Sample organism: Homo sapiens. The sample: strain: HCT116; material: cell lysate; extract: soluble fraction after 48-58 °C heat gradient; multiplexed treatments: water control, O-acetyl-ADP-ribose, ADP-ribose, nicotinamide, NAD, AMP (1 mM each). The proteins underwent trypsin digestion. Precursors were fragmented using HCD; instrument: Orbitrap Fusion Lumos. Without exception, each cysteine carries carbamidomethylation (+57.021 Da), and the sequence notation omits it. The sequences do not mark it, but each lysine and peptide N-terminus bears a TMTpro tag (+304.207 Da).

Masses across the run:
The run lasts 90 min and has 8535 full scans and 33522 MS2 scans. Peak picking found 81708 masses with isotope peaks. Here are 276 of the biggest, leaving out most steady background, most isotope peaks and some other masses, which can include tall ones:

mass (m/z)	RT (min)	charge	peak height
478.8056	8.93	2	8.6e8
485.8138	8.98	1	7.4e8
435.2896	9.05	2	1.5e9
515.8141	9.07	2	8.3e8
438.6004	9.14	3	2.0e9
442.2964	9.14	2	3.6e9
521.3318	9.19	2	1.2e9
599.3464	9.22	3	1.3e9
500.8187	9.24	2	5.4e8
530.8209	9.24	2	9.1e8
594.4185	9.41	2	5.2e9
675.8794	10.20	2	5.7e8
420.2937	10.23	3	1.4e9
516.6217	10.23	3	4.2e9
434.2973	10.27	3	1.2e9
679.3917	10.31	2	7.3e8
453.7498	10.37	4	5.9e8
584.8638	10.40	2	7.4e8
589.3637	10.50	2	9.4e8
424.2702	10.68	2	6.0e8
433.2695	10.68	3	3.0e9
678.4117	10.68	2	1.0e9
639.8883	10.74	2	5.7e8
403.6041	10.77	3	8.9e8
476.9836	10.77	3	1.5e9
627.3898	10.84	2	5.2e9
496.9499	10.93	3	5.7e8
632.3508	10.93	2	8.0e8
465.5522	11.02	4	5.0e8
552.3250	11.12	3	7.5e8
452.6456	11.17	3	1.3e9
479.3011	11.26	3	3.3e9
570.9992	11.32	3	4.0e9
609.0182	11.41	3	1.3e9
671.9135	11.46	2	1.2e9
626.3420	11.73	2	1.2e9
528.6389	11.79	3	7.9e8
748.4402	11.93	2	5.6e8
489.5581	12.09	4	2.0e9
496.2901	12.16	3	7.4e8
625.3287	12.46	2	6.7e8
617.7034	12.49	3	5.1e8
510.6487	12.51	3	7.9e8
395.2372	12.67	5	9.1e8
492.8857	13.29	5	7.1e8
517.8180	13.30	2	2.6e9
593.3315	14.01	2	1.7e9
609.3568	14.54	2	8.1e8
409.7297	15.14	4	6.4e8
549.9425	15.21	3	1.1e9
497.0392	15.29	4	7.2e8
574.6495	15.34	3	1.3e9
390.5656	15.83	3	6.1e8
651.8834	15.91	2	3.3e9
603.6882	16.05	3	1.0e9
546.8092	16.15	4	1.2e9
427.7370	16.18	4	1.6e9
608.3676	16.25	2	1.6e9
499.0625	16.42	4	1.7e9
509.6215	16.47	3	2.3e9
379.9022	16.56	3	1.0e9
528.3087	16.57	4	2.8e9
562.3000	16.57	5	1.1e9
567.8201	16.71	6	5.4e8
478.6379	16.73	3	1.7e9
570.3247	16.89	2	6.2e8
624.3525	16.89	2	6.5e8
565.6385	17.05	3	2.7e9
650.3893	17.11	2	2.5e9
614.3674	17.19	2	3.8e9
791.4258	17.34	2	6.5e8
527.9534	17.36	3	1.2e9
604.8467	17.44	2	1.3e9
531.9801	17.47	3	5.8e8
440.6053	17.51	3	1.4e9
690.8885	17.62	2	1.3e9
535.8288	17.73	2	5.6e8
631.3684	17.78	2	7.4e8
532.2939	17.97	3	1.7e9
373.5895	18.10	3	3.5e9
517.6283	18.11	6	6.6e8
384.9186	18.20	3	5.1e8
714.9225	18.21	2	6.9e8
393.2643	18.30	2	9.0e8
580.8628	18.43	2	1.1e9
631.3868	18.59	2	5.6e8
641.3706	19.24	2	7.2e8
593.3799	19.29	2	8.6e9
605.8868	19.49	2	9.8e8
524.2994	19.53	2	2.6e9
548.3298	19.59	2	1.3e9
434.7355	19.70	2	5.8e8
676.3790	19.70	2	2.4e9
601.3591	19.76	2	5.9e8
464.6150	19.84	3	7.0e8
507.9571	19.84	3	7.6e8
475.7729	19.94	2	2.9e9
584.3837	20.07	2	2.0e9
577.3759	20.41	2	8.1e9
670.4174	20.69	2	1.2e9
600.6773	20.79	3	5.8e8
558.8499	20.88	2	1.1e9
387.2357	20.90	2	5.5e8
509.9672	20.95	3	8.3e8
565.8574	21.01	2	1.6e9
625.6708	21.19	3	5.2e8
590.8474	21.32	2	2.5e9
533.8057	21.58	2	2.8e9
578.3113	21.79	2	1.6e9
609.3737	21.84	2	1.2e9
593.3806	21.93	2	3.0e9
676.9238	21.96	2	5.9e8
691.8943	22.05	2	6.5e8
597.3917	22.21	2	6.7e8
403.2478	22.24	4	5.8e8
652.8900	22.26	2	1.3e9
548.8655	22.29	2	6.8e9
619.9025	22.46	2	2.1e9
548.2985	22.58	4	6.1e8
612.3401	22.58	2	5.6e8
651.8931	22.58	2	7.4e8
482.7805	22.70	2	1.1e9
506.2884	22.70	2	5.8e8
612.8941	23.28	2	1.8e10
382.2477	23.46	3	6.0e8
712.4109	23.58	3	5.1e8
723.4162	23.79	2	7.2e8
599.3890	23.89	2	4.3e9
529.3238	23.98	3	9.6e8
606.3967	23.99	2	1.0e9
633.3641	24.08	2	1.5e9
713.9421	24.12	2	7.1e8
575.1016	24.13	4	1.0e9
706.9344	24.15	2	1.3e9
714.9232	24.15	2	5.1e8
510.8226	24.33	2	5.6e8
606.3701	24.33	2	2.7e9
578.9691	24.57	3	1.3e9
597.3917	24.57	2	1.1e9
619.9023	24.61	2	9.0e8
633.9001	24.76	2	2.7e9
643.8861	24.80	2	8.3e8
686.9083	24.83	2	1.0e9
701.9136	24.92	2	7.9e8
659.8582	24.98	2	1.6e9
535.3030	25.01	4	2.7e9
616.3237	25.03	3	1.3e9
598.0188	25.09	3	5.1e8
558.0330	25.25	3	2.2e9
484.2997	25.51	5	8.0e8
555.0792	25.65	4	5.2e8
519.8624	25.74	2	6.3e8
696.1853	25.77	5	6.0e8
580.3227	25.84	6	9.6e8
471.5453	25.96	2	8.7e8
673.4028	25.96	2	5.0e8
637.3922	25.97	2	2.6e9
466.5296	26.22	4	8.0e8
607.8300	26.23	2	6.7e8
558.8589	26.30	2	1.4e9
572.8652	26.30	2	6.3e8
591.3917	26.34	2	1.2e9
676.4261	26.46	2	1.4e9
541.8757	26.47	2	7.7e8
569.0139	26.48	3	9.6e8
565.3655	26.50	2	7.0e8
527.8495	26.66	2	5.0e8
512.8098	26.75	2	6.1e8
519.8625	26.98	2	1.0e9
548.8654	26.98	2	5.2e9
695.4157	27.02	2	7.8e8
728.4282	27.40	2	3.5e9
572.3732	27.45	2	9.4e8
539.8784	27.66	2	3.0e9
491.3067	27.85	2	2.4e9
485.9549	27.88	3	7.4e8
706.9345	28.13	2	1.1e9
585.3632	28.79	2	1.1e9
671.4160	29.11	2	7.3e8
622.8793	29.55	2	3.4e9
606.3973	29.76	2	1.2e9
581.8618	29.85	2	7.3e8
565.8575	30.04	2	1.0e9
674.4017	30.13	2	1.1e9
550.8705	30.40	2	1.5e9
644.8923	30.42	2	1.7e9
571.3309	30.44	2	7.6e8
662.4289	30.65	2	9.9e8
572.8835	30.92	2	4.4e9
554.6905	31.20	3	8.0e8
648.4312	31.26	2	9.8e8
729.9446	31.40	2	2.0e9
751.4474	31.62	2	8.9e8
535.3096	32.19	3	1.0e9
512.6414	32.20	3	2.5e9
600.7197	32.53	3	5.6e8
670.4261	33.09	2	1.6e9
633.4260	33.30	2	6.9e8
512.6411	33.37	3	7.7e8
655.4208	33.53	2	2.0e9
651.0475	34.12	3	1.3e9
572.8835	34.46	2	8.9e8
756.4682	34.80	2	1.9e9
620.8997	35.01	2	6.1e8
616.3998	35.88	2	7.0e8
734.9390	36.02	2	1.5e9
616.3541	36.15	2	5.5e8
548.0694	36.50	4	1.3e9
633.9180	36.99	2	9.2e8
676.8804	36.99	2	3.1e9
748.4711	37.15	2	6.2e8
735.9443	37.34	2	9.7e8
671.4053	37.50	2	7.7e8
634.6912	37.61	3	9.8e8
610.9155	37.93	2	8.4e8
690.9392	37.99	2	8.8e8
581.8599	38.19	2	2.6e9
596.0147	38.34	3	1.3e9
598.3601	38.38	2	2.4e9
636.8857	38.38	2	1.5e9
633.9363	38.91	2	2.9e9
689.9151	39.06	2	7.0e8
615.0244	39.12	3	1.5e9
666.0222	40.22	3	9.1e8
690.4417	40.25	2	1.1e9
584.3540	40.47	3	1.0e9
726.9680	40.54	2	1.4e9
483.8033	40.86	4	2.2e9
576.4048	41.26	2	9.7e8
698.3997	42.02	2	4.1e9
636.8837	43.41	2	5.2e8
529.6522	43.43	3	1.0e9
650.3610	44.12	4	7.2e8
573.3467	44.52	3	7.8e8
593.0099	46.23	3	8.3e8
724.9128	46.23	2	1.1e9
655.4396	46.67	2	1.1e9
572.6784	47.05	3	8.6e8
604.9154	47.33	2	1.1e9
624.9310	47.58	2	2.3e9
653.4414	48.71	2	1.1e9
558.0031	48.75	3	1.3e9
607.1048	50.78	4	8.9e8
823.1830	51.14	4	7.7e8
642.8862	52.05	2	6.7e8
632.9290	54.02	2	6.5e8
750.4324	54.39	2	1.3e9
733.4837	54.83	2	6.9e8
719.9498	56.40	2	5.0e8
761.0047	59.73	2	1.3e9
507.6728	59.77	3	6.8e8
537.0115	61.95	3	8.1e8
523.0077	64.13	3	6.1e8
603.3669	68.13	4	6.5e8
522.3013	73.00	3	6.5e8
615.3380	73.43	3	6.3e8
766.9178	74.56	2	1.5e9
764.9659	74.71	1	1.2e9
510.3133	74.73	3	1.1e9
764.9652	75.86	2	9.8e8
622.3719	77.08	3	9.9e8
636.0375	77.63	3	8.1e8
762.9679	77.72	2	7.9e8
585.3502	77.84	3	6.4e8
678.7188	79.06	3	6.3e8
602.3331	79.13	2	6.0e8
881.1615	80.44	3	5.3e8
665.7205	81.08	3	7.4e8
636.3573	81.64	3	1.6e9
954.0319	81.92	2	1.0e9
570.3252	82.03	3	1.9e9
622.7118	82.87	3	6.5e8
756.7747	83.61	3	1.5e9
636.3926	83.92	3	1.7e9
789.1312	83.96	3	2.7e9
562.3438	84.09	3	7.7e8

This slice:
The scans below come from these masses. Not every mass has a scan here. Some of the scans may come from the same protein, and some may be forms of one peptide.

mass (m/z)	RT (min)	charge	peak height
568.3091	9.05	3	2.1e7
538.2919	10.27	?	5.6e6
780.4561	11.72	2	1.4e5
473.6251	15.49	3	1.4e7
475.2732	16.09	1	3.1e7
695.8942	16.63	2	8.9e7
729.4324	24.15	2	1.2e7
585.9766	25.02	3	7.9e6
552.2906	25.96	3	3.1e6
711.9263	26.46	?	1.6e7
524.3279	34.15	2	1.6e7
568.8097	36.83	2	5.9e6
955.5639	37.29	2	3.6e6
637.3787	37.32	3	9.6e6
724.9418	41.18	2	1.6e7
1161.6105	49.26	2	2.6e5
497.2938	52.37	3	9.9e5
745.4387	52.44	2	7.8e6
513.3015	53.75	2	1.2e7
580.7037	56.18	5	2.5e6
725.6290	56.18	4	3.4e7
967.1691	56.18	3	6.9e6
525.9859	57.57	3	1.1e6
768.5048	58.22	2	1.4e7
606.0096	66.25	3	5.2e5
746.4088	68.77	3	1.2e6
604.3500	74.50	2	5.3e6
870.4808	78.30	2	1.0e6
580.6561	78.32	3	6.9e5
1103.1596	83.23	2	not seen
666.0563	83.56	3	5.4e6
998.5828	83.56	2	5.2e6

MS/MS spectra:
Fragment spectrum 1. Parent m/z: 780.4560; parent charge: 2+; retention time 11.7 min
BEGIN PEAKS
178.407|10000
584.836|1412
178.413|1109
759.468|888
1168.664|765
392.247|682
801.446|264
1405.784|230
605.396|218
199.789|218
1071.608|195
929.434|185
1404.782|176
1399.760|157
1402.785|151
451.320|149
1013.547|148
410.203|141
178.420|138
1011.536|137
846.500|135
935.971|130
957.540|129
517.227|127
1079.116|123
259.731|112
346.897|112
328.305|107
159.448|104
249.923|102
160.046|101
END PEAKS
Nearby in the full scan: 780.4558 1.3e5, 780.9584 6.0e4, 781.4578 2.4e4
Annotated peaks: {"451.320": "y1", "605.396": "y3", "759.468": "y5", "846.500": "y6", "1071.608": "y8", "1168.664": "y9", "584.836": "y9 2+", "392.247": "b1", "801.446": "b5", "957.540": "y7-NH3", "410.203": "internal PPQS"}
Sequence: SPPQSPGPGK (probable, 95%)
Source protein: Thioredoxin reductase 3 (TXNRD3, Q86VQ6)

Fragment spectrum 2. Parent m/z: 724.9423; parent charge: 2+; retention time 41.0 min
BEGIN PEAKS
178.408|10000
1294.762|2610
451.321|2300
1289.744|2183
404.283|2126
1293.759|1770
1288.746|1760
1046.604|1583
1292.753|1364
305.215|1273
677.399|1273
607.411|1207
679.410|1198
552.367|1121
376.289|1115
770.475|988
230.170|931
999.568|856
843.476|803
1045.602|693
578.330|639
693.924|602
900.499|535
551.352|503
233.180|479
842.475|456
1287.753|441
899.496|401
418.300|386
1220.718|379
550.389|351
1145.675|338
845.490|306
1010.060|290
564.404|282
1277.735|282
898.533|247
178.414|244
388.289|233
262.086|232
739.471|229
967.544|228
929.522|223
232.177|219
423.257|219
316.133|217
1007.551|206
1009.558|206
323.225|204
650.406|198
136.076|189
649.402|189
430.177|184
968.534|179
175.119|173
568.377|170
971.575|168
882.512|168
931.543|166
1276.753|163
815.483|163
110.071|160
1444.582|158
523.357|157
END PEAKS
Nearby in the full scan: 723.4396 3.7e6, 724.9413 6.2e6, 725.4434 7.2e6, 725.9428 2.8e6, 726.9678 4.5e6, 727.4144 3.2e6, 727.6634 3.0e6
Annotated peaks: {"451.321": "y1", "550.389": "y2", "607.411": "y3", "770.475": "y4", "898.533": "y5", "1045.602": "y6", "404.283": "b1", "551.352": "b2", "679.410": "b3", "842.475": "b4", "899.496": "b5", "376.289": "a1", "523.357": "a2", "136.076": "imm(Y)", "305.215": "cleaved tag"}
Sequence: VFQYGVK (secure, 99%)
Source protein: Chitobiosyldiphosphodolichol beta-mannosyltransferase (ALG1, Q9BT22)

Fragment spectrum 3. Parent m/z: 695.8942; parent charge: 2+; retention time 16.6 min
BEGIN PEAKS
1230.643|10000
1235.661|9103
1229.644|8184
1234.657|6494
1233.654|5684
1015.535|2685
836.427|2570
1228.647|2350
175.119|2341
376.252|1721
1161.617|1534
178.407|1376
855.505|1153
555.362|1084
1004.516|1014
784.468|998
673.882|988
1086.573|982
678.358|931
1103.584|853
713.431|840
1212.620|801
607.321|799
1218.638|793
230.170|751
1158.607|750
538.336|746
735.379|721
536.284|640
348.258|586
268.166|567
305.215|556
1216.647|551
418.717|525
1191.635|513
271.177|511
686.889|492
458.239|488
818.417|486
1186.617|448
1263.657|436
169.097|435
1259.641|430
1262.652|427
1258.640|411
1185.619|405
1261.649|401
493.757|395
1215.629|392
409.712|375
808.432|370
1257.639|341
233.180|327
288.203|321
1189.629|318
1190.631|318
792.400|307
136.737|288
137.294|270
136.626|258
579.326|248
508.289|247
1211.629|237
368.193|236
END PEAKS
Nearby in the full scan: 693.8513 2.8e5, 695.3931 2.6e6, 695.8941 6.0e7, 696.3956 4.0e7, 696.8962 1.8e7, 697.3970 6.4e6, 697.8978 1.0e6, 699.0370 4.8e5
Annotated peaks: {"175.119": "y1", "288.203": "y2", "555.362": "y5", "713.431": "y7", "784.468": "y8", "855.505": "y9", "1015.535": "y10", "376.252": "b1", "536.284": "b2", "607.321": "b3", "678.358": "b4", "735.379": "b5", "836.427": "b6", "1004.516": "b8", "1103.584": "b9", "271.177": "y2-NH3", "538.336": "y5-NH3", "818.417": "b6-H2O", "348.258": "a1", "508.289": "a2", "579.326": "a3", "808.432": "a6", "686.889": "prec-H2O 2+", "268.166": "internal PAV", "305.215": "cleaved tag"}
Sequence: ACAAGTPAVIR (secure, 99%)
Source protein: Host cell factor 1 (HCFC1, P51610)

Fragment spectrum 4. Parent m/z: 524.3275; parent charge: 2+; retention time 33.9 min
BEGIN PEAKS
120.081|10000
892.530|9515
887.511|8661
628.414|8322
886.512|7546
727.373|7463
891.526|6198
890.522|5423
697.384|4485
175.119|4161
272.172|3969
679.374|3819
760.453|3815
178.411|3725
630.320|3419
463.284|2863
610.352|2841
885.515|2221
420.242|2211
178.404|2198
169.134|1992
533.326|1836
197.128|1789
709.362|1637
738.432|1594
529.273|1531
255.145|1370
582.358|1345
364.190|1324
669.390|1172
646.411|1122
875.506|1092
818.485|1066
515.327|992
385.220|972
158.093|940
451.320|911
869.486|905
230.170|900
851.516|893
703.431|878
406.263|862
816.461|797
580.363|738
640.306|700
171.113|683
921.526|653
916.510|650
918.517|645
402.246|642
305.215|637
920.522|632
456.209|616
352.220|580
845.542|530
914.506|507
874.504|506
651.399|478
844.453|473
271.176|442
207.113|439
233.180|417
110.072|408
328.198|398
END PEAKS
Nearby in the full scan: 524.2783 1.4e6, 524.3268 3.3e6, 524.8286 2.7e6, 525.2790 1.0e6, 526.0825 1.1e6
Annotated peaks: {"175.119": "y1", "402.246": "y4", "515.327": "y5", "628.414": "y6", "420.242": "b1", "533.326": "b2", "646.411": "b3", "703.431": "b4", "760.453": "b5", "158.093": "y1-NH3", "271.176": "y2-NH3", "328.198": "y3-NH3", "385.220": "y4-NH3", "305.215": "cleaved tag"}
Sequence: DILGGIR (favoured, 65%); alternatively DILGGLR (outside chance, 35%)
The I/L forms fit the peaks equally well.
Source protein: GMP reductase 2 (GMPR2, Q9P2T1) (or a close relative)

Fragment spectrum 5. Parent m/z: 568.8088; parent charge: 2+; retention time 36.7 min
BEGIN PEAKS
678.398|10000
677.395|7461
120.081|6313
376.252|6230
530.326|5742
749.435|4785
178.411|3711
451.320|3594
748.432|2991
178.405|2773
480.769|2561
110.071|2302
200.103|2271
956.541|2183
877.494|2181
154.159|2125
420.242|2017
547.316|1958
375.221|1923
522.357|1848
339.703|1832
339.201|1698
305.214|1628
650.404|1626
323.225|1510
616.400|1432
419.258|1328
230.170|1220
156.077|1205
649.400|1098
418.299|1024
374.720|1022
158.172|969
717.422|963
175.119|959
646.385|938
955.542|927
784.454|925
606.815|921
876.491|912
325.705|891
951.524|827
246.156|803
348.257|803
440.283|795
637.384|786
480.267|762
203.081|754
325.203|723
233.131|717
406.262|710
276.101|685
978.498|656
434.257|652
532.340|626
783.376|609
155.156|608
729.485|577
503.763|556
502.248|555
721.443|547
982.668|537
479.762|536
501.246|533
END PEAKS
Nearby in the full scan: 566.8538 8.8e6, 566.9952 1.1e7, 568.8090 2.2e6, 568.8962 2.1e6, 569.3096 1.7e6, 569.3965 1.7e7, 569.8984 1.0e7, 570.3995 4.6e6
Annotated peaks: -
Sequence: unknown

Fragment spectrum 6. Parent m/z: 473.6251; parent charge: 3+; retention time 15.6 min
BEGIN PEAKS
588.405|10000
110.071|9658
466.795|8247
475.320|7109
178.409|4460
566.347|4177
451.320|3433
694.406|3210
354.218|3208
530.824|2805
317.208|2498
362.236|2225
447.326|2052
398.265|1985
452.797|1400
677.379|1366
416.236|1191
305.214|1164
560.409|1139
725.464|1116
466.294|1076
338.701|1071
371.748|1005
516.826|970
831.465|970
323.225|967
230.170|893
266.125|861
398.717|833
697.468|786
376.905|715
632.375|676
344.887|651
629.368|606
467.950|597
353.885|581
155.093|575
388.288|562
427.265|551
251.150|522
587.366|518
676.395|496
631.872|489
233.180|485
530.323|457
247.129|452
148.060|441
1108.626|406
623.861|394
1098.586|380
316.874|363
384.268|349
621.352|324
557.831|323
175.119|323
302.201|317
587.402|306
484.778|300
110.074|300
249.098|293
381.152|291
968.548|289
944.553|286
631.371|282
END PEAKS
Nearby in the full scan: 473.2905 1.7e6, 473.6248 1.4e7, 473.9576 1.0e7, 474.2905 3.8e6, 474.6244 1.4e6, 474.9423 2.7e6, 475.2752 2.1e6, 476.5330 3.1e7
Annotated peaks: {"451.320": "y1", "566.347": "y2", "694.406": "y3", "831.465": "y4", "416.236": "y4 2+", "944.553": "y5", "362.236": "b1", "475.320": "b2", "588.405": "b3", "725.464": "b4", "427.265": "b5 2+", "968.548": "b6", "484.778": "b6 2+", "676.395": "y3-H2O", "677.379": "y3-NH3", "338.701": "y3-H2O 2+", "447.326": "a2", "560.409": "a3", "697.468": "a4", "467.950": "prec-NH3 3+", "251.150": "internal LH", "266.125": "internal HQ", "381.152": "internal HQD", "110.071": "imm(H)", "305.214": "cleaved tag"}
Sequence: GILHQDK (secure, 99%)
Source protein: Pseudouridylate synthase RPUSD4, mitochondrial (RPUSD4, Q96CM3)

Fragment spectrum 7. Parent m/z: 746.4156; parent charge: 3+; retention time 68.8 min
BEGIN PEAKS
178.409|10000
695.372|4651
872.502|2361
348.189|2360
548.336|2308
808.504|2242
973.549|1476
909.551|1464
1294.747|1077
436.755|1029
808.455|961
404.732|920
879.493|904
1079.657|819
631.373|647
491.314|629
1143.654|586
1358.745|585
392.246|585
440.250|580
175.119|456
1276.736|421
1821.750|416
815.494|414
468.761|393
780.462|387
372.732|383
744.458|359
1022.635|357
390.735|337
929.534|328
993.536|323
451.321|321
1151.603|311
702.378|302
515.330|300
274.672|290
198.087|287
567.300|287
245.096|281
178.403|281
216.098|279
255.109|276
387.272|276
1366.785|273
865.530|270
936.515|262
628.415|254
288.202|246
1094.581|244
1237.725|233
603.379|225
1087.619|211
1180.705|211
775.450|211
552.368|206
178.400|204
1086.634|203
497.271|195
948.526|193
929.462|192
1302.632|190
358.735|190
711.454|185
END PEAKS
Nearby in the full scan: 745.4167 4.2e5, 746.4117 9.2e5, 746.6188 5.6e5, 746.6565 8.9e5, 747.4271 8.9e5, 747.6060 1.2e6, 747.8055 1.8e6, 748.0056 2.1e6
Annotated peaks: {"175.119": "y1", "288.202": "y2", "387.272": "y3", "515.330": "y4", "628.415": "y5", "775.450": "y6", "872.502": "y7", "436.755": "y7 2+", "973.549": "y8", "1086.634": "y9", "1143.654": "y10", "1358.745": "y13", "392.246": "b1", "491.314": "b2", "548.336": "b3", "695.372": "b4", "808.455": "b5", "879.493": "b6", "936.515": "b7", "993.536": "b8", "1094.581": "b9", "1151.603": "b10", "711.454": "y6-CH4SO", "808.504": "y7-CH4SO", "909.551": "y8-CH4SO", "1022.635": "y9-CH4SO", "1079.657": "y10-CH4SO", "1180.705": "y11-CH4SO", "1237.725": "y12-CH4SO", "1294.747": "y13-CH4SO", "631.373": "b4-CH4SO", "744.458": "b5-CH4SO", "815.494": "b6-CH4SO", "929.534": "b8-CH4SO", "780.462": "a5", "198.087": "internal GGT-H2O", "216.098": "internal GGT"}
Sequence: SVGM[Oxidation]IAGGTGITPM[Oxidation]LQVIR (secure, 99%)
Source protein: NADH-cytochrome b5 reductase 3 (CYB5R3, P00387)

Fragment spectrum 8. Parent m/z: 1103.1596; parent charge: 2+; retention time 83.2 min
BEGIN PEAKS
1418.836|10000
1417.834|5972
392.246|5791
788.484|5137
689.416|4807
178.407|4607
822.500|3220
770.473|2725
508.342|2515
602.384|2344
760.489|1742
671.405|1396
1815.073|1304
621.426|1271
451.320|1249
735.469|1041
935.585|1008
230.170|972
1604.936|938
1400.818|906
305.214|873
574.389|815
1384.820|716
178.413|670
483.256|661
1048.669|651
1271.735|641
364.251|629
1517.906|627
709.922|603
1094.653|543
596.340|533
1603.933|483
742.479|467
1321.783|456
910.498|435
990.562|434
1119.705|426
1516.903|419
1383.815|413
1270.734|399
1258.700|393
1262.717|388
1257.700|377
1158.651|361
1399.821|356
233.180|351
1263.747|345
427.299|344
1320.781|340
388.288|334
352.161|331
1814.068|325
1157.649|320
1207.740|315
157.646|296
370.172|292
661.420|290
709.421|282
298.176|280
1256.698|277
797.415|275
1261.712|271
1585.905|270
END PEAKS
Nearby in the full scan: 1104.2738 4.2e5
Annotated peaks: {"451.320": "y1", "508.342": "y2", "621.426": "y3", "735.469": "y4", "822.500": "y5", "935.585": "y6", "1048.669": "y7", "1119.705": "y8", "1320.781": "y11", "1417.834": "y12", "709.421": "y12 2+", "1516.903": "y13", "1603.933": "y14", "1814.068": "y16", "392.246": "b1", "602.384": "b3", "689.416": "b4", "788.484": "b5", "1157.649": "b10", "1270.734": "b11", "1383.815": "b12", "1399.821": "y12-H2O", "1400.818": "y12-NH3", "671.405": "b4-H2O", "770.473": "b5-H2O", "364.251": "a1", "574.389": "a3", "661.420": "a4", "760.489": "a5", "1094.653": "prec-NH3 2+", "298.176": "internal PIS", "370.172": "internal PGGSA", "483.256": "internal PGGSAL", "305.214": "cleaved tag", "1158.651": "b10 isotope", "1321.783": "y11 isotope", "1418.836": "y12 isotope", "1517.906": "y13 isotope"}
Sequence: SPISVPGGSALISNLGK (secure, 99%)
Source protein: Host cell factor 1 (HCFC1, P51610)

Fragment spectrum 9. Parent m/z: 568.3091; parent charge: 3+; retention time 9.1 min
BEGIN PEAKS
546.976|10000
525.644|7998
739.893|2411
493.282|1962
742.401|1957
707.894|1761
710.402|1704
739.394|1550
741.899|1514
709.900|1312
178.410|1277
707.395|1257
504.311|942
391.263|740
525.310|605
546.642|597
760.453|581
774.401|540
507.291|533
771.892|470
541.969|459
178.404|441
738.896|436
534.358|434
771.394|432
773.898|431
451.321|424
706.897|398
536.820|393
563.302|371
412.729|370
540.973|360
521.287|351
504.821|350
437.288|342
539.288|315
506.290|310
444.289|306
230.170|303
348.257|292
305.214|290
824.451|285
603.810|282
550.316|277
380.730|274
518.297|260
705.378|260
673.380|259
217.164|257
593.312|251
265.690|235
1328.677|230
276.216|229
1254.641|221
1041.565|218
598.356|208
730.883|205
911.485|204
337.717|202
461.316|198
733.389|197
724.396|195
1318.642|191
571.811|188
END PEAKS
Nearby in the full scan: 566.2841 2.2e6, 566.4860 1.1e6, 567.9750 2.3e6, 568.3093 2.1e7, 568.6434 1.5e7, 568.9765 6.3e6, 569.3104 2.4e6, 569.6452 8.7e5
Annotated peaks: {"451.321": "y1", "598.356": "y2", "824.451": "y4", "412.729": "y4 2+", "911.485": "y5", "461.316": "b1", "534.358": "y2-CH4SO", "760.453": "y4-CH4SO", "380.730": "y4-CH4SO 2+", "1041.565": "b7-CH4SO", "546.976": "prec-CH4SO 3+", "305.214": "cleaved tag"}
Sequence: RPM[Oxidation]SSPEM[Oxidation]K (probable, 90%)
Source protein: Host cell factor 1 (HCFC1, P51610)

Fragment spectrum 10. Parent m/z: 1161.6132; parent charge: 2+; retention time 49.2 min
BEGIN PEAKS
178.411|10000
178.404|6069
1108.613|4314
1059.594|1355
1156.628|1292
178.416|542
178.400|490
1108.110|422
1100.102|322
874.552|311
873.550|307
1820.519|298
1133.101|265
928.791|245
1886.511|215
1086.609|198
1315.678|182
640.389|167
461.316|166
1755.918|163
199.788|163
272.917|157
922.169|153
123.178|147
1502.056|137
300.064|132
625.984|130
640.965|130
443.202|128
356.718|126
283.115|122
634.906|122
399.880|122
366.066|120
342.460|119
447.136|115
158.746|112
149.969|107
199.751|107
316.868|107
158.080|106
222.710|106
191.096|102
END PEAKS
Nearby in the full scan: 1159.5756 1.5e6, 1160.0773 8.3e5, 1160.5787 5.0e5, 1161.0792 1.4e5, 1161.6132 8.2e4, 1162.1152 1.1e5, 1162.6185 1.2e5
Annotated peaks: -
Sequence: none found

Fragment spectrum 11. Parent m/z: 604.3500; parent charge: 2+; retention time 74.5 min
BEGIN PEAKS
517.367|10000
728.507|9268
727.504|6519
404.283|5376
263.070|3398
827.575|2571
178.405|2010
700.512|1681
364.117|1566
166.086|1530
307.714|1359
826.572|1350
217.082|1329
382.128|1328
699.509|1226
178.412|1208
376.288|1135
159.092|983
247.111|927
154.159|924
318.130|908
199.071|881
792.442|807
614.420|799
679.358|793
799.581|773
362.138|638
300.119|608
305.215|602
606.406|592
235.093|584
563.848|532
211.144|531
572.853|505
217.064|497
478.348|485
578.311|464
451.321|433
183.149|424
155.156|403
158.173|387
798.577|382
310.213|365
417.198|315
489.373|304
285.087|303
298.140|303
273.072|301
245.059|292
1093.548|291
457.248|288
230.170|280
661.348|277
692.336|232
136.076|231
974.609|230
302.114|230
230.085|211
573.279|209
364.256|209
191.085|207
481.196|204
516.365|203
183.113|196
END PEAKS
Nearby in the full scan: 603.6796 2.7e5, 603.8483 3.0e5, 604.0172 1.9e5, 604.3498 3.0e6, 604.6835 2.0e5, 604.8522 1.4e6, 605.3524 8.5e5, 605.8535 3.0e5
Annotated peaks: {"235.093": "y2", "382.128": "y3", "481.196": "y4", "404.283": "b1", "517.367": "b2", "614.420": "b3", "727.504": "b4", "826.572": "b5", "217.082": "y2-H2O", "318.130": "y3-CH4SO", "364.117": "y3-H2O", "417.198": "y4-CH4SO", "376.288": "a1", "489.373": "a2", "699.509": "a4", "798.577": "a5", "183.149": "internal LP-CO", "211.144": "internal LP", "247.111": "internal VM[Oxidation]", "263.070": "internal M[Oxidation]D", "310.213": "internal PLV", "362.138": "internal VM[Oxidation]D", "457.248": "internal PLVM[Oxidation]", "305.215": "cleaved tag"}
Sequence: VLPLVM[Oxidation]DT (secure, 99%)
Source protein: Chitobiosyldiphosphodolichol beta-mannosyltransferase (ALG1, Q9BT22)

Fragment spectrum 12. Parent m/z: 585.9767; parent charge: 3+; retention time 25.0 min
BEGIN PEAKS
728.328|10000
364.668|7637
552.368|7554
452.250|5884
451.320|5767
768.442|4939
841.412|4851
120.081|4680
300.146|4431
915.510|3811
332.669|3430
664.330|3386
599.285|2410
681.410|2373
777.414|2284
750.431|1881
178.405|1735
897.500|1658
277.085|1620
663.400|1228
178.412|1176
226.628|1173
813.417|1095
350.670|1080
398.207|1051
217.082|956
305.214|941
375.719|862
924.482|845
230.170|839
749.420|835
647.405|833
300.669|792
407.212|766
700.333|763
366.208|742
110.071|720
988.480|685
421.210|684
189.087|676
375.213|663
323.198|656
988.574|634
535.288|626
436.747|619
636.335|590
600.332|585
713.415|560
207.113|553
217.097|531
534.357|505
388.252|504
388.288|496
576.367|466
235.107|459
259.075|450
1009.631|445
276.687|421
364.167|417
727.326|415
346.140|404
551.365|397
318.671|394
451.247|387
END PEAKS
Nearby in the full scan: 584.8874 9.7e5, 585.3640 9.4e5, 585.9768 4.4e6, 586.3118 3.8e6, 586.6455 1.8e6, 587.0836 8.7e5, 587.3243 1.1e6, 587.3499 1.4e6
Annotated peaks: {"451.320": "y1", "552.368": "y2", "276.687": "y2 2+", "681.410": "y3", "768.442": "y4", "915.510": "y5", "452.250": "b1", "599.285": "b2", "728.328": "b3", "841.412": "b4", "988.480": "b5", "534.357": "y2-H2O", "663.400": "y3-H2O", "750.431": "y4-H2O", "375.719": "y4-H2O 2+", "897.500": "y5-H2O", "535.288": "b2-CH4SO", "664.330": "b3-CH4SO", "777.414": "b4-CH4SO", "924.482": "b5-CH4SO", "700.333": "a3", "813.417": "a4", "189.087": "internal SE-CO", "207.113": "internal FS-CO", "217.082": "internal SE", "217.097": "internal FS-H2O", "235.107": "internal FS", "259.075": "internal M[Oxidation]E-H2O", "277.085": "internal M[Oxidation]E", "120.081": "imm(F)", "305.214": "cleaved tag"}
Sequence: M[Oxidation]M[Oxidation]EIFSETK (secure, 99%)
Source protein: Meiotic nuclear division protein 1 homolog (MND1, Q9BWT6)

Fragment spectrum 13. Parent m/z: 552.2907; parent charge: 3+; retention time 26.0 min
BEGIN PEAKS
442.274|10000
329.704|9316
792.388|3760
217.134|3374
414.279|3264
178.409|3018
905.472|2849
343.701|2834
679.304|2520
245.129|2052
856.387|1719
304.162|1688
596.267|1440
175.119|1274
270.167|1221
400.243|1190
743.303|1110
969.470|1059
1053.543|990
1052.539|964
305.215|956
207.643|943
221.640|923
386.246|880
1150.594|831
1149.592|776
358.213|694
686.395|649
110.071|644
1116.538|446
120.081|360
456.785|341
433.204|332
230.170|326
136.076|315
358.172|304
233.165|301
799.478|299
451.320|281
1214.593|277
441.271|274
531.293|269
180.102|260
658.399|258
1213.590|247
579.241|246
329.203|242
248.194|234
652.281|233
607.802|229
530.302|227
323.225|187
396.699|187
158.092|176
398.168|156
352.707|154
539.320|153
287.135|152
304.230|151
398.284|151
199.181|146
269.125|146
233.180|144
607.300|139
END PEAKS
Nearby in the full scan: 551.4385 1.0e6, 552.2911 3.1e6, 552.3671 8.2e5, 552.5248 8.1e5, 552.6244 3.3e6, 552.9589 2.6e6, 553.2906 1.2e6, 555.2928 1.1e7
Annotated peaks: {"175.119": "y1", "304.162": "y2", "433.204": "y3", "596.267": "y4", "743.303": "y5", "856.387": "y6", "969.470": "y7", "1116.538": "y8", "1213.590": "y9", "607.300": "y9 2+", "442.274": "b1", "221.640": "b1 2+", "539.320": "b2", "270.167": "b2 2+", "686.395": "b3", "343.701": "b3 2+", "799.478": "b4", "400.243": "b4 2+", "456.785": "b5 2+", "530.302": "b6 2+", "158.092": "y1-NH3", "287.135": "y2-NH3", "579.241": "y4-NH3", "679.304": "y5-CH4SO", "792.388": "y6-CH4SO", "905.472": "y7-CH4SO", "1052.539": "y8-CH4SO", "1149.592": "y9-CH4SO", "414.279": "a1", "658.399": "a3", "217.134": "internal PF-CO", "245.129": "internal PF", "358.213": "internal PFI", "110.071": "imm(H)", "120.081": "imm(F)", "136.076": "imm(Y)", "305.215": "cleaved tag", "1053.543": "y8-CH4SO isotope", "1150.594": "y9-CH4SO isotope", "1214.593": "y9 isotope"}
Sequence: HPFILM[Oxidation]YEER (secure, 99%)
Source protein: Dual specificity mitogen-activated protein kinase kinase 4 (MAP2K4, P45985)

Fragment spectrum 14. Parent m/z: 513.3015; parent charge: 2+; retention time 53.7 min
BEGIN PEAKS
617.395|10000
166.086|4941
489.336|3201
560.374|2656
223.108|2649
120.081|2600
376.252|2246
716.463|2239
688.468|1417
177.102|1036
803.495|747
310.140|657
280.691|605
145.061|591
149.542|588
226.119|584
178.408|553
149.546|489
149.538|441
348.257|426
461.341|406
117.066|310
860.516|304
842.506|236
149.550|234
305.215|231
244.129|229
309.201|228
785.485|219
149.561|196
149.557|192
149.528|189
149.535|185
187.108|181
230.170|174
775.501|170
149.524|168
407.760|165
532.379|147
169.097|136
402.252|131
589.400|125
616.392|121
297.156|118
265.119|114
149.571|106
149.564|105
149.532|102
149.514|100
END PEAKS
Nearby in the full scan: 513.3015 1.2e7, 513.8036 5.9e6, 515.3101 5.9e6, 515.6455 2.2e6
Annotated peaks: {"166.086": "y1", "223.108": "y2", "310.140": "y3", "376.252": "b1", "489.336": "b2", "560.374": "b3", "617.395": "b4", "716.463": "b5", "803.495": "b6", "860.516": "b7", "785.485": "b6-H2O", "842.506": "b7-H2O", "348.257": "a1", "461.341": "a2", "532.379": "a3", "589.400": "a4", "688.468": "a5", "775.501": "a6", "117.066": "internal SG-CO", "145.061": "internal SG", "169.097": "internal VS-H2O", "187.108": "internal VS", "226.119": "internal GVS-H2O", "244.129": "internal GVS", "120.081": "imm(F)", "305.215": "cleaved tag"}
Sequence: AIAGVSGF (secure, 99%)
Source protein: Eukaryotic translation initiation factor 3 subunit G (EIF3G, O75821)

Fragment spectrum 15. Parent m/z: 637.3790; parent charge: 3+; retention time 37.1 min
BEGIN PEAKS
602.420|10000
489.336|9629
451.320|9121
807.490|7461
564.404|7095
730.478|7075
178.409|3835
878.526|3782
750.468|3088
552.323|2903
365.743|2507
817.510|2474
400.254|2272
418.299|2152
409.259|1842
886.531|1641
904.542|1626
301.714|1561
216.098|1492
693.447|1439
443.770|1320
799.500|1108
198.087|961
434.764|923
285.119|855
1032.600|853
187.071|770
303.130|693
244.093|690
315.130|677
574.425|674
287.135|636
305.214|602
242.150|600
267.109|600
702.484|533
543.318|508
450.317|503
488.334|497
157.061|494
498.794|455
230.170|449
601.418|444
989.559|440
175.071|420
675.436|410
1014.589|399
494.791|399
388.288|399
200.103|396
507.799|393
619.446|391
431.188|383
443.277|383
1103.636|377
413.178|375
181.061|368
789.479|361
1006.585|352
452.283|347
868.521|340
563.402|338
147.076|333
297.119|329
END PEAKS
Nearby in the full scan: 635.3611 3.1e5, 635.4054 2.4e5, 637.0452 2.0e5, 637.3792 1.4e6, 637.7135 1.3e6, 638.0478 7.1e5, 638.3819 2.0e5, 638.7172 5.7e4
Annotated peaks: {"451.320": "y1", "564.404": "y2", "693.447": "y3", "750.468": "y4", "807.490": "y5", "878.526": "y6", "1006.585": "y7", "418.299": "b1", "489.336": "b2", "602.420": "b3", "730.478": "b4", "817.510": "b5", "904.542": "b6", "1032.600": "b7", "1103.636": "b8", "675.436": "y3-H2O", "789.479": "y5-H2O", "989.559": "y7-NH3", "494.791": "y7-H2O 2+", "799.500": "b5-H2O", "886.531": "b6-H2O", "1014.589": "b7-H2O", "574.425": "a3", "702.484": "a4", "147.076": "internal SS-CO", "157.061": "internal SS-H2O", "175.071": "internal SS", "187.071": "internal GE", "198.087": "internal QS-H2O", "200.103": "internal QA", "216.098": "internal QS", "242.150": "internal IQ", "244.093": "internal GGE", "285.119": "internal QSS-H2O", "287.135": "internal SQA", "303.130": "internal QSS", "315.130": "internal AGGE", "431.188": "internal QSSQ", "305.214": "cleaved tag"}
Sequence: LAIQSSQAGGELK (secure, 99%)
Source protein: Host cell factor 1 (HCFC1, P51610)

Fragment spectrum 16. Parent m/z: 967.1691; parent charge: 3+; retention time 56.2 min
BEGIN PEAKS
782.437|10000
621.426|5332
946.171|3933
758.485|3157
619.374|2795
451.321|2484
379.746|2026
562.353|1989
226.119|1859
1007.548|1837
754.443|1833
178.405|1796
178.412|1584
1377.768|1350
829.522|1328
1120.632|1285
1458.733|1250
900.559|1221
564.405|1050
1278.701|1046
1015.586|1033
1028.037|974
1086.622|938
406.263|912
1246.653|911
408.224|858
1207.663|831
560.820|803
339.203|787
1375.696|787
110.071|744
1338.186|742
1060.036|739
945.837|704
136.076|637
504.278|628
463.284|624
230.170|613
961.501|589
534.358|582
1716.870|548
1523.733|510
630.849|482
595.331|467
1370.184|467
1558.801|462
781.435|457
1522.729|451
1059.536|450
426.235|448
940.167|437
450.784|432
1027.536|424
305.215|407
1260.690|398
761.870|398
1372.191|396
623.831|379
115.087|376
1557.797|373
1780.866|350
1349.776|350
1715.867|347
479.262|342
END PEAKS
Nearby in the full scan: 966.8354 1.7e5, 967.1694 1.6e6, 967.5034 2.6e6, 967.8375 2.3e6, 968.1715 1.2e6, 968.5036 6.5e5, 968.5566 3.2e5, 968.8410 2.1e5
Annotated peaks: {"451.321": "y1", "564.405": "y2", "621.426": "y3", "758.485": "y4", "379.746": "y4 2+", "829.522": "y5", "900.559": "y6", "450.784": "y6 2+", "1015.586": "y7", "1086.622": "y8", "1246.653": "y9", "623.831": "y9 2+", "1375.696": "y10", "1522.729": "y11", "761.870": "y11 2+", "1059.536": "y17 2+", "406.263": "b1", "463.284": "b2", "562.353": "b3", "619.374": "b4", "782.437": "b5", "1007.548": "b7", "1120.632": "b8", "1207.663": "b9", "1278.701": "b10", "1377.768": "b11", "1458.733": "y11-CH4SO", "1557.797": "y12-CH4SO", "1715.867": "y14-CH4SO", "1027.536": "y17-CH4SO 2+", "1260.690": "b10-H2O", "534.358": "a3", "754.443": "a5", "1349.776": "a11", "945.837": "prec-CH4SO 3+", "961.501": "prec-NH3 3+", "226.119": "internal PQ", "339.203": "internal PQL", "426.235": "internal PQLS", "110.071": "imm(H)", "136.076": "imm(Y)", "305.215": "cleaved tag", "1028.037": "y17-CH4SO 2+ isotope", "1060.036": "y17 2+ isotope", "1523.733": "y11 isotope", "1558.801": "y12-CH4SO isotope", "1716.870": "y14-CH4SO isotope"}
Sequence: TGVGYPQLSAVM[Oxidation]ECADAAHGLK (secure, 99%)
Source protein: GMP reductase 2 (GMPR2, Q9P2T1)

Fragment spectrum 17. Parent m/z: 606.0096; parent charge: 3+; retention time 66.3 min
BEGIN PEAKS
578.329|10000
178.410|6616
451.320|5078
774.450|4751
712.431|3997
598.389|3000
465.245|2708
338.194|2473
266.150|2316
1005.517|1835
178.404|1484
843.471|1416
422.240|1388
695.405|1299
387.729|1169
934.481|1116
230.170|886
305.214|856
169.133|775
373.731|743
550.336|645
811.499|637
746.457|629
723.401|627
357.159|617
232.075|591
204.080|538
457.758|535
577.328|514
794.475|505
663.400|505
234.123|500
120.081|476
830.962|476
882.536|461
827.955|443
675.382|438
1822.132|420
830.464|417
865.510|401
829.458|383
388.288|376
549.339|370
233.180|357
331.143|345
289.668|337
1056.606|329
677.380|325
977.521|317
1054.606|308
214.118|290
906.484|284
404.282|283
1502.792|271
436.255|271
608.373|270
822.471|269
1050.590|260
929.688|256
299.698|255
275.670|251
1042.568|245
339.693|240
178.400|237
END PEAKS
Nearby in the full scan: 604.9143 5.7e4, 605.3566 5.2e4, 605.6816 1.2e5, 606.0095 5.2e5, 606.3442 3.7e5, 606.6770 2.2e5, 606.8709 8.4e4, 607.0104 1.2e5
Annotated peaks: {"451.320": "y1", "598.389": "y2", "299.698": "y2 2+", "712.431": "y3", "811.499": "y4", "882.536": "y5", "1042.568": "y6", "465.245": "b1", "578.329": "b2", "675.382": "b3", "774.450": "b4", "934.481": "b5", "1005.517": "b6", "695.405": "y3-NH3", "794.475": "y4-NH3", "865.510": "y5-NH3", "550.336": "a2", "746.457": "a4", "906.484": "a5", "977.521": "a6", "204.080": "internal CA-CO", "214.118": "internal VN", "232.075": "internal CA", "331.143": "internal VCA", "357.159": "internal PVC", "120.081": "imm(F)", "305.214": "cleaved tag"}
Sequence: CLPVCAVNFK (secure, 99%)
Source protein: Chitobiosyldiphosphodolichol beta-mannosyltransferase (ALG1, Q9BT22)

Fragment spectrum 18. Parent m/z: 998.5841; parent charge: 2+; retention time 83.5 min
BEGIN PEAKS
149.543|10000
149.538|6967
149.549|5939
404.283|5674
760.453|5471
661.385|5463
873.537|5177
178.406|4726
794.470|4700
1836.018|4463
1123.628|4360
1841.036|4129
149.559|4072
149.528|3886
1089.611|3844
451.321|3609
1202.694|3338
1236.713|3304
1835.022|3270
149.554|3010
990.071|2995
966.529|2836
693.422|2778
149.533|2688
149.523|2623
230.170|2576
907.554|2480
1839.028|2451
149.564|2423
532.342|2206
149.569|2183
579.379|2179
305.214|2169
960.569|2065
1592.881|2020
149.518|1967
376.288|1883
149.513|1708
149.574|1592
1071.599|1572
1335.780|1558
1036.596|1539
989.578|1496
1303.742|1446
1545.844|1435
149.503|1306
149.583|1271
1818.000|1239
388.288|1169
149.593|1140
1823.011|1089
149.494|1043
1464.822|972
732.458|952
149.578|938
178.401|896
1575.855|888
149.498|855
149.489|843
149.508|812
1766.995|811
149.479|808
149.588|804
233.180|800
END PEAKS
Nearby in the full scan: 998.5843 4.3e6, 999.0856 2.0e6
Annotated peaks: {"451.321": "y1", "579.379": "y2", "693.422": "y3", "794.470": "y4", "907.554": "y5", "1036.596": "y6", "1123.628": "y7", "1236.713": "y8", "1335.780": "y9", "1464.822": "y10", "1592.881": "y11", "404.283": "b1", "532.342": "b2", "661.385": "b3", "760.453": "b4", "873.537": "b5", "960.569": "b6", "1089.611": "b7", "1202.694": "b8", "1303.742": "b9", "1545.844": "b11", "1575.855": "y11-NH3", "1071.599": "b7-H2O", "376.288": "a1", "732.458": "a4", "989.578": "prec-H2O 2+", "990.071": "prec-NH3 2+", "305.214": "cleaved tag"}
Sequence: VQEVLSEITNQK (secure, 99%)
Source protein: Thioredoxin reductase 3 (TXNRD3, Q86VQ6)

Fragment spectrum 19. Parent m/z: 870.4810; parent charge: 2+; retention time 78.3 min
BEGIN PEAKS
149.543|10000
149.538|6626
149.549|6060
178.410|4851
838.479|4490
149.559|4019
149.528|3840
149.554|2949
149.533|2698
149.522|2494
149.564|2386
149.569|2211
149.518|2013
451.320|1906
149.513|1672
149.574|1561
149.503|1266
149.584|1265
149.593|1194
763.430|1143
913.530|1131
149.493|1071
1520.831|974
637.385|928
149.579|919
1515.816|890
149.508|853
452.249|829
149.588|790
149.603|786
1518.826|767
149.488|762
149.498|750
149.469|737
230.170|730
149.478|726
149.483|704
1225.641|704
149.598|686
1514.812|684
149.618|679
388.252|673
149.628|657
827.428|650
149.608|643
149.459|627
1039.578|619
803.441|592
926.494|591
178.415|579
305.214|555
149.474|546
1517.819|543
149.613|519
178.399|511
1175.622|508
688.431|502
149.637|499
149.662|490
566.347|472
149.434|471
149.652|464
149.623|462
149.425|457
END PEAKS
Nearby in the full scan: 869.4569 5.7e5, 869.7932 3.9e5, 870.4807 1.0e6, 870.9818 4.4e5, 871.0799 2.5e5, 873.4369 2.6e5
Annotated peaks: {"451.320": "y1", "566.347": "y2", "637.385": "y3", "913.530": "y5", "1175.622": "y7", "452.249": "b1", "827.428": "b4", "763.430": "b4-CH4SO", "926.494": "b5-CH4SO", "1039.578": "b6-CH4SO", "1225.641": "b8-CH4SO", "838.479": "prec-CH4SO 2+", "305.214": "cleaved tag"}
Sequence: M[Oxidation]LFDYLADK (probable, 90%)
Source protein: Eukaryotic translation initiation factor 3 subunit E (EIF3E, P60228)

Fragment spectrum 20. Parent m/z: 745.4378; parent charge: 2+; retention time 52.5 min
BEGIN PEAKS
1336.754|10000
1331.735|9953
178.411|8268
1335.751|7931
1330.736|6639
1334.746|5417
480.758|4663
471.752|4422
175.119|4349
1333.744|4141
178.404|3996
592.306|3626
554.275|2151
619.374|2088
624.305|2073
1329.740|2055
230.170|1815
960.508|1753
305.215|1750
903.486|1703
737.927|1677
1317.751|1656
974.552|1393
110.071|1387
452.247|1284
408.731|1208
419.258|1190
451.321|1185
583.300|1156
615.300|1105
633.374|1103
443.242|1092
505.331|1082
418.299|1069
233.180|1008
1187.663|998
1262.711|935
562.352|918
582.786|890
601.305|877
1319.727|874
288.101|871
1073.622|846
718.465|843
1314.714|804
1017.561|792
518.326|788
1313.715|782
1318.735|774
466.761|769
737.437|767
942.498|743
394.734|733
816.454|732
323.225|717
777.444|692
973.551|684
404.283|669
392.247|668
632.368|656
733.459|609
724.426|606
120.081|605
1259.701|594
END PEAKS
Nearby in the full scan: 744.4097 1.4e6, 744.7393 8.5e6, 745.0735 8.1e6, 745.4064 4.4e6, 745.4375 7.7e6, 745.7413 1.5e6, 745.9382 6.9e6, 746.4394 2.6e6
Annotated peaks: {"175.119": "y1", "419.258": "b1", "518.326": "b2", "619.374": "b3", "974.552": "b6", "305.215": "cleaved tag"}
Sequence: NVTLQNIIDR (probable, 90%)
Source protein: E3 ubiquitin-protein ligase Midline-1 (MID1, O15344) (or a close relative)

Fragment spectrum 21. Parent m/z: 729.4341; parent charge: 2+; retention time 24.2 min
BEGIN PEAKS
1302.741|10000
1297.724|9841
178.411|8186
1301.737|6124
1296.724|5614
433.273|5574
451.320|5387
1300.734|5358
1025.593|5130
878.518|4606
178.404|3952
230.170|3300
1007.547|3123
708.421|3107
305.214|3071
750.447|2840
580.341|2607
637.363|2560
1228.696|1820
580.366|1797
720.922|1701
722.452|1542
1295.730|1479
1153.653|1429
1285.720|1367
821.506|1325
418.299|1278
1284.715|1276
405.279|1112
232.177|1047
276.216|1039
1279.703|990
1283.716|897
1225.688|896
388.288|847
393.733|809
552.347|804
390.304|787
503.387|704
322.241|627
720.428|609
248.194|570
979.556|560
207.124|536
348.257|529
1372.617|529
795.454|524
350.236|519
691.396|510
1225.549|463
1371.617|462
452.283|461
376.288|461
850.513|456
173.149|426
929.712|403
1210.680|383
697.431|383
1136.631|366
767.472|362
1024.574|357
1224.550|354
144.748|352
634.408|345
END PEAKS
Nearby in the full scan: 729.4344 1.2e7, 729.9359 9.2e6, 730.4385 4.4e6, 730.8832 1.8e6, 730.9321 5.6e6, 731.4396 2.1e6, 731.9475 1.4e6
Annotated peaks: {"451.320": "y1", "580.366": "y2", "708.421": "y3", "821.506": "y4", "1025.593": "y6", "433.273": "b1", "580.341": "b2", "637.363": "b3", "750.447": "b4", "1007.547": "b6", "691.396": "y3-NH3", "405.279": "a1", "552.347": "a2", "722.452": "a4", "979.556": "a6", "720.428": "prec-H2O 2+", "720.922": "prec-NH3 2+", "305.214": "cleaved tag"}
Sequence: QFGLQEK (secure, 99%)
Source protein: Lipase maturation factor 2 (LMF2, Q9BU23)

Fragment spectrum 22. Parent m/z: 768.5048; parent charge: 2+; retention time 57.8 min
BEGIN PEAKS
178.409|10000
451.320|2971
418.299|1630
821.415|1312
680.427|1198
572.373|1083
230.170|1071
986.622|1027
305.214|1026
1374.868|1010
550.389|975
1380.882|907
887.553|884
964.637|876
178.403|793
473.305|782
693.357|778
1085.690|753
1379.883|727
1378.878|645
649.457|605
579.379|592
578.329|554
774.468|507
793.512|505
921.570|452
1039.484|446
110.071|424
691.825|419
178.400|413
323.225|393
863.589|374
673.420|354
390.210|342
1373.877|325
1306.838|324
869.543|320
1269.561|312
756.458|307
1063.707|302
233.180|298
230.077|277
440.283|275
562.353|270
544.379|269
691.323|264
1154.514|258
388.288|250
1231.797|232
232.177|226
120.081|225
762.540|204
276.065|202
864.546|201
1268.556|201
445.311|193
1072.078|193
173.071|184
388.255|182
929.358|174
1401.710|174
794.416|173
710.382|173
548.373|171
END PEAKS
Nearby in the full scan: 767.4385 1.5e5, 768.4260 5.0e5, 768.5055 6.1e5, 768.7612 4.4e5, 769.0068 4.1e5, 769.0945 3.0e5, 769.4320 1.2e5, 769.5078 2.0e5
Annotated peaks: {"451.320": "y1", "550.389": "y2", "649.457": "y3", "762.540": "y4", "863.589": "y5", "964.637": "y6", "1063.707": "y7", "473.305": "b2", "572.373": "b3", "673.420": "b4", "774.468": "b5", "887.553": "b6", "986.622": "b7", "1085.690": "b8", "756.458": "b5-H2O", "869.543": "b6-H2O", "445.311": "a2", "544.379": "a3", "305.214": "cleaved tag"}
Sequence: PAVTTLVVK (secure, 99%)
Source protein: Host cell factor 1 (HCFC1, P51610)

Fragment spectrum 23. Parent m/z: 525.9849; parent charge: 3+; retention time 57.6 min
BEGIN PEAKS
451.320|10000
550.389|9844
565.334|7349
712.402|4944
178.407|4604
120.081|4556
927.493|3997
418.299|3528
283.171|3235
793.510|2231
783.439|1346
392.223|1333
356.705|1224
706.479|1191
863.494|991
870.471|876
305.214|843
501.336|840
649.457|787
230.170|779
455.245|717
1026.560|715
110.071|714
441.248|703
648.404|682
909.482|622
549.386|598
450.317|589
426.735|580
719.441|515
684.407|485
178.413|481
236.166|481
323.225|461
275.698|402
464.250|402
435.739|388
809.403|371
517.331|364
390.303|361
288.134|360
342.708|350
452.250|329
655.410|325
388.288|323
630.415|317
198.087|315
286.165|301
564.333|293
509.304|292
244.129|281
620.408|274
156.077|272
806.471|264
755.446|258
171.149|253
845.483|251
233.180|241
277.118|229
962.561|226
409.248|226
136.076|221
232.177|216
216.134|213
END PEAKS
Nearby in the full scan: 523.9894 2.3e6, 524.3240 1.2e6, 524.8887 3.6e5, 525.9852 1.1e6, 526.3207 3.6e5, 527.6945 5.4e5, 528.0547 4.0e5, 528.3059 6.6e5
Annotated peaks: {"451.320": "y1", "550.389": "y2", "275.698": "y2 2+", "649.457": "y3", "706.479": "y4", "793.510": "y5", "418.299": "b1", "565.334": "b2", "712.402": "b3", "783.439": "b4", "870.471": "b5", "927.493": "b6", "1026.560": "b7", "501.336": "b2-CH4SO", "648.404": "b3-CH4SO", "719.441": "b4-CH4SO", "806.471": "b5-CH4SO", "863.494": "b6-CH4SO", "909.482": "b6-H2O", "962.561": "b7-CH4SO", "390.303": "a1", "684.407": "a3", "755.446": "a4", "244.129": "internal SGV", "120.081": "imm(F)", "305.214": "cleaved tag"}
Sequence: LM[Oxidation]FASGVVK (secure, 99%)
Source protein: Lipase maturation factor 2 (LMF2, Q9BU23)

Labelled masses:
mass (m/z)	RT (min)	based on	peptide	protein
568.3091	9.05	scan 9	RPM[Oxidation]SSPEM[Oxidation]K	HCFC1
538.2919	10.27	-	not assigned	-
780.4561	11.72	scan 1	SPPQSPGPGK	TXNRD3
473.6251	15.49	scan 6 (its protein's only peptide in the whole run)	GILHQDK	RPUSD4 (rests on one peptide)
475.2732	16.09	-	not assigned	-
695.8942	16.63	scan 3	ACAAGTPAVIR	HCFC1
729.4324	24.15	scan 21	QFGLQEK	LMF2
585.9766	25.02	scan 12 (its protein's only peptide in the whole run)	M[Oxidation]M[Oxidation]EIFSETK	MND1 (rests on one peptide)
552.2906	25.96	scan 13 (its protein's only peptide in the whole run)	HPFILM[Oxidation]YEER	MAP2K4 (rests on one peptide)
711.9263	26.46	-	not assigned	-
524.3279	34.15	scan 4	DILGGIR (I or L uncertain)	GMPR2 (or a close relative)
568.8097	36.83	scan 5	not assigned	-
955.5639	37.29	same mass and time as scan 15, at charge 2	LAIQSSQAGGELK	HCFC1
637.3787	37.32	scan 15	LAIQSSQAGGELK	HCFC1
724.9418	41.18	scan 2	VFQYGVK	ALG1
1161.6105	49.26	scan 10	not assigned	-
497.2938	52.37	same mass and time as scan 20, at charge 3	NVTLQNIIDR	MID1 (or a close relative)
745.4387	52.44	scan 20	NVTLQNIIDR	MID1 (or a close relative)
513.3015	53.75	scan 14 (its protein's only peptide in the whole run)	AIAGVSGF	EIF3G (rests on one peptide)
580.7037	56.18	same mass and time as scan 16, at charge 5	TGVGYPQLSAVM[Oxidation]ECADAAHGLK	GMPR2
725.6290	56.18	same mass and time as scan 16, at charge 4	TGVGYPQLSAVM[Oxidation]ECADAAHGLK	GMPR2
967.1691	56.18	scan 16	TGVGYPQLSAVM[Oxidation]ECADAAHGLK	GMPR2
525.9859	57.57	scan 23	LM[Oxidation]FASGVVK	LMF2
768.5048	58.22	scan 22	PAVTTLVVK	HCFC1
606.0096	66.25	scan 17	CLPVCAVNFK	ALG1
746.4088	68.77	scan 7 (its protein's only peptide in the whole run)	SVGM[Oxidation]IAGGTGITPM[Oxidation]LQVIR	CYB5R3 (rests on one peptide)
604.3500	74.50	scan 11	VLPLVM[Oxidation]DT	ALG1
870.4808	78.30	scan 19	M[Oxidation]LFDYLADK	EIF3E
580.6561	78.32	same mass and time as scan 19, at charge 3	M[Oxidation]LFDYLADK	EIF3E
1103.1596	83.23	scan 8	SPISVPGGSALISNLGK	HCFC1
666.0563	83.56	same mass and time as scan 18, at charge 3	VQEVLSEITNQK	TXNRD3
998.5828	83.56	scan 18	VQEVLSEITNQK	TXNRD3

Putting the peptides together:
- Scans 1 and 18: 2 peptides of Thioredoxin reductase 3 (TXNRD3, Q86VQ6). These scans cover residues 4-13 and 107-118 of its 643 residues.
- Scans 2, 11 and 17: 3 peptides of Chitobiosyldiphosphodolichol beta-mannosyltransferase (ALG1, Q9BT22). These scans cover residues 100-106, 386-395 and 457-464 of its 464 residues.
- Scans 3, 8, 9, 15 and 22: 5 peptides of Host cell factor 1 (HCFC1, P51610). These scans cover residues 666-682, 867-875, 1138-1148, 1927-1939 and 2016-2024 of its 2035 residues.
- Scans 4 and 16: 2 peptides of GMP reductase 2 (GMPR2, Q9P2T1). These scans cover residues 192-213 and 307-313 of its 348 residues. 1 of the peptides could also come from a close relative.
- Scans 21 and 23: 2 peptides of Lipase maturation factor 2 (LMF2, Q9BU23). These scans cover residues 178-186 and 601-607 of its 707 residues.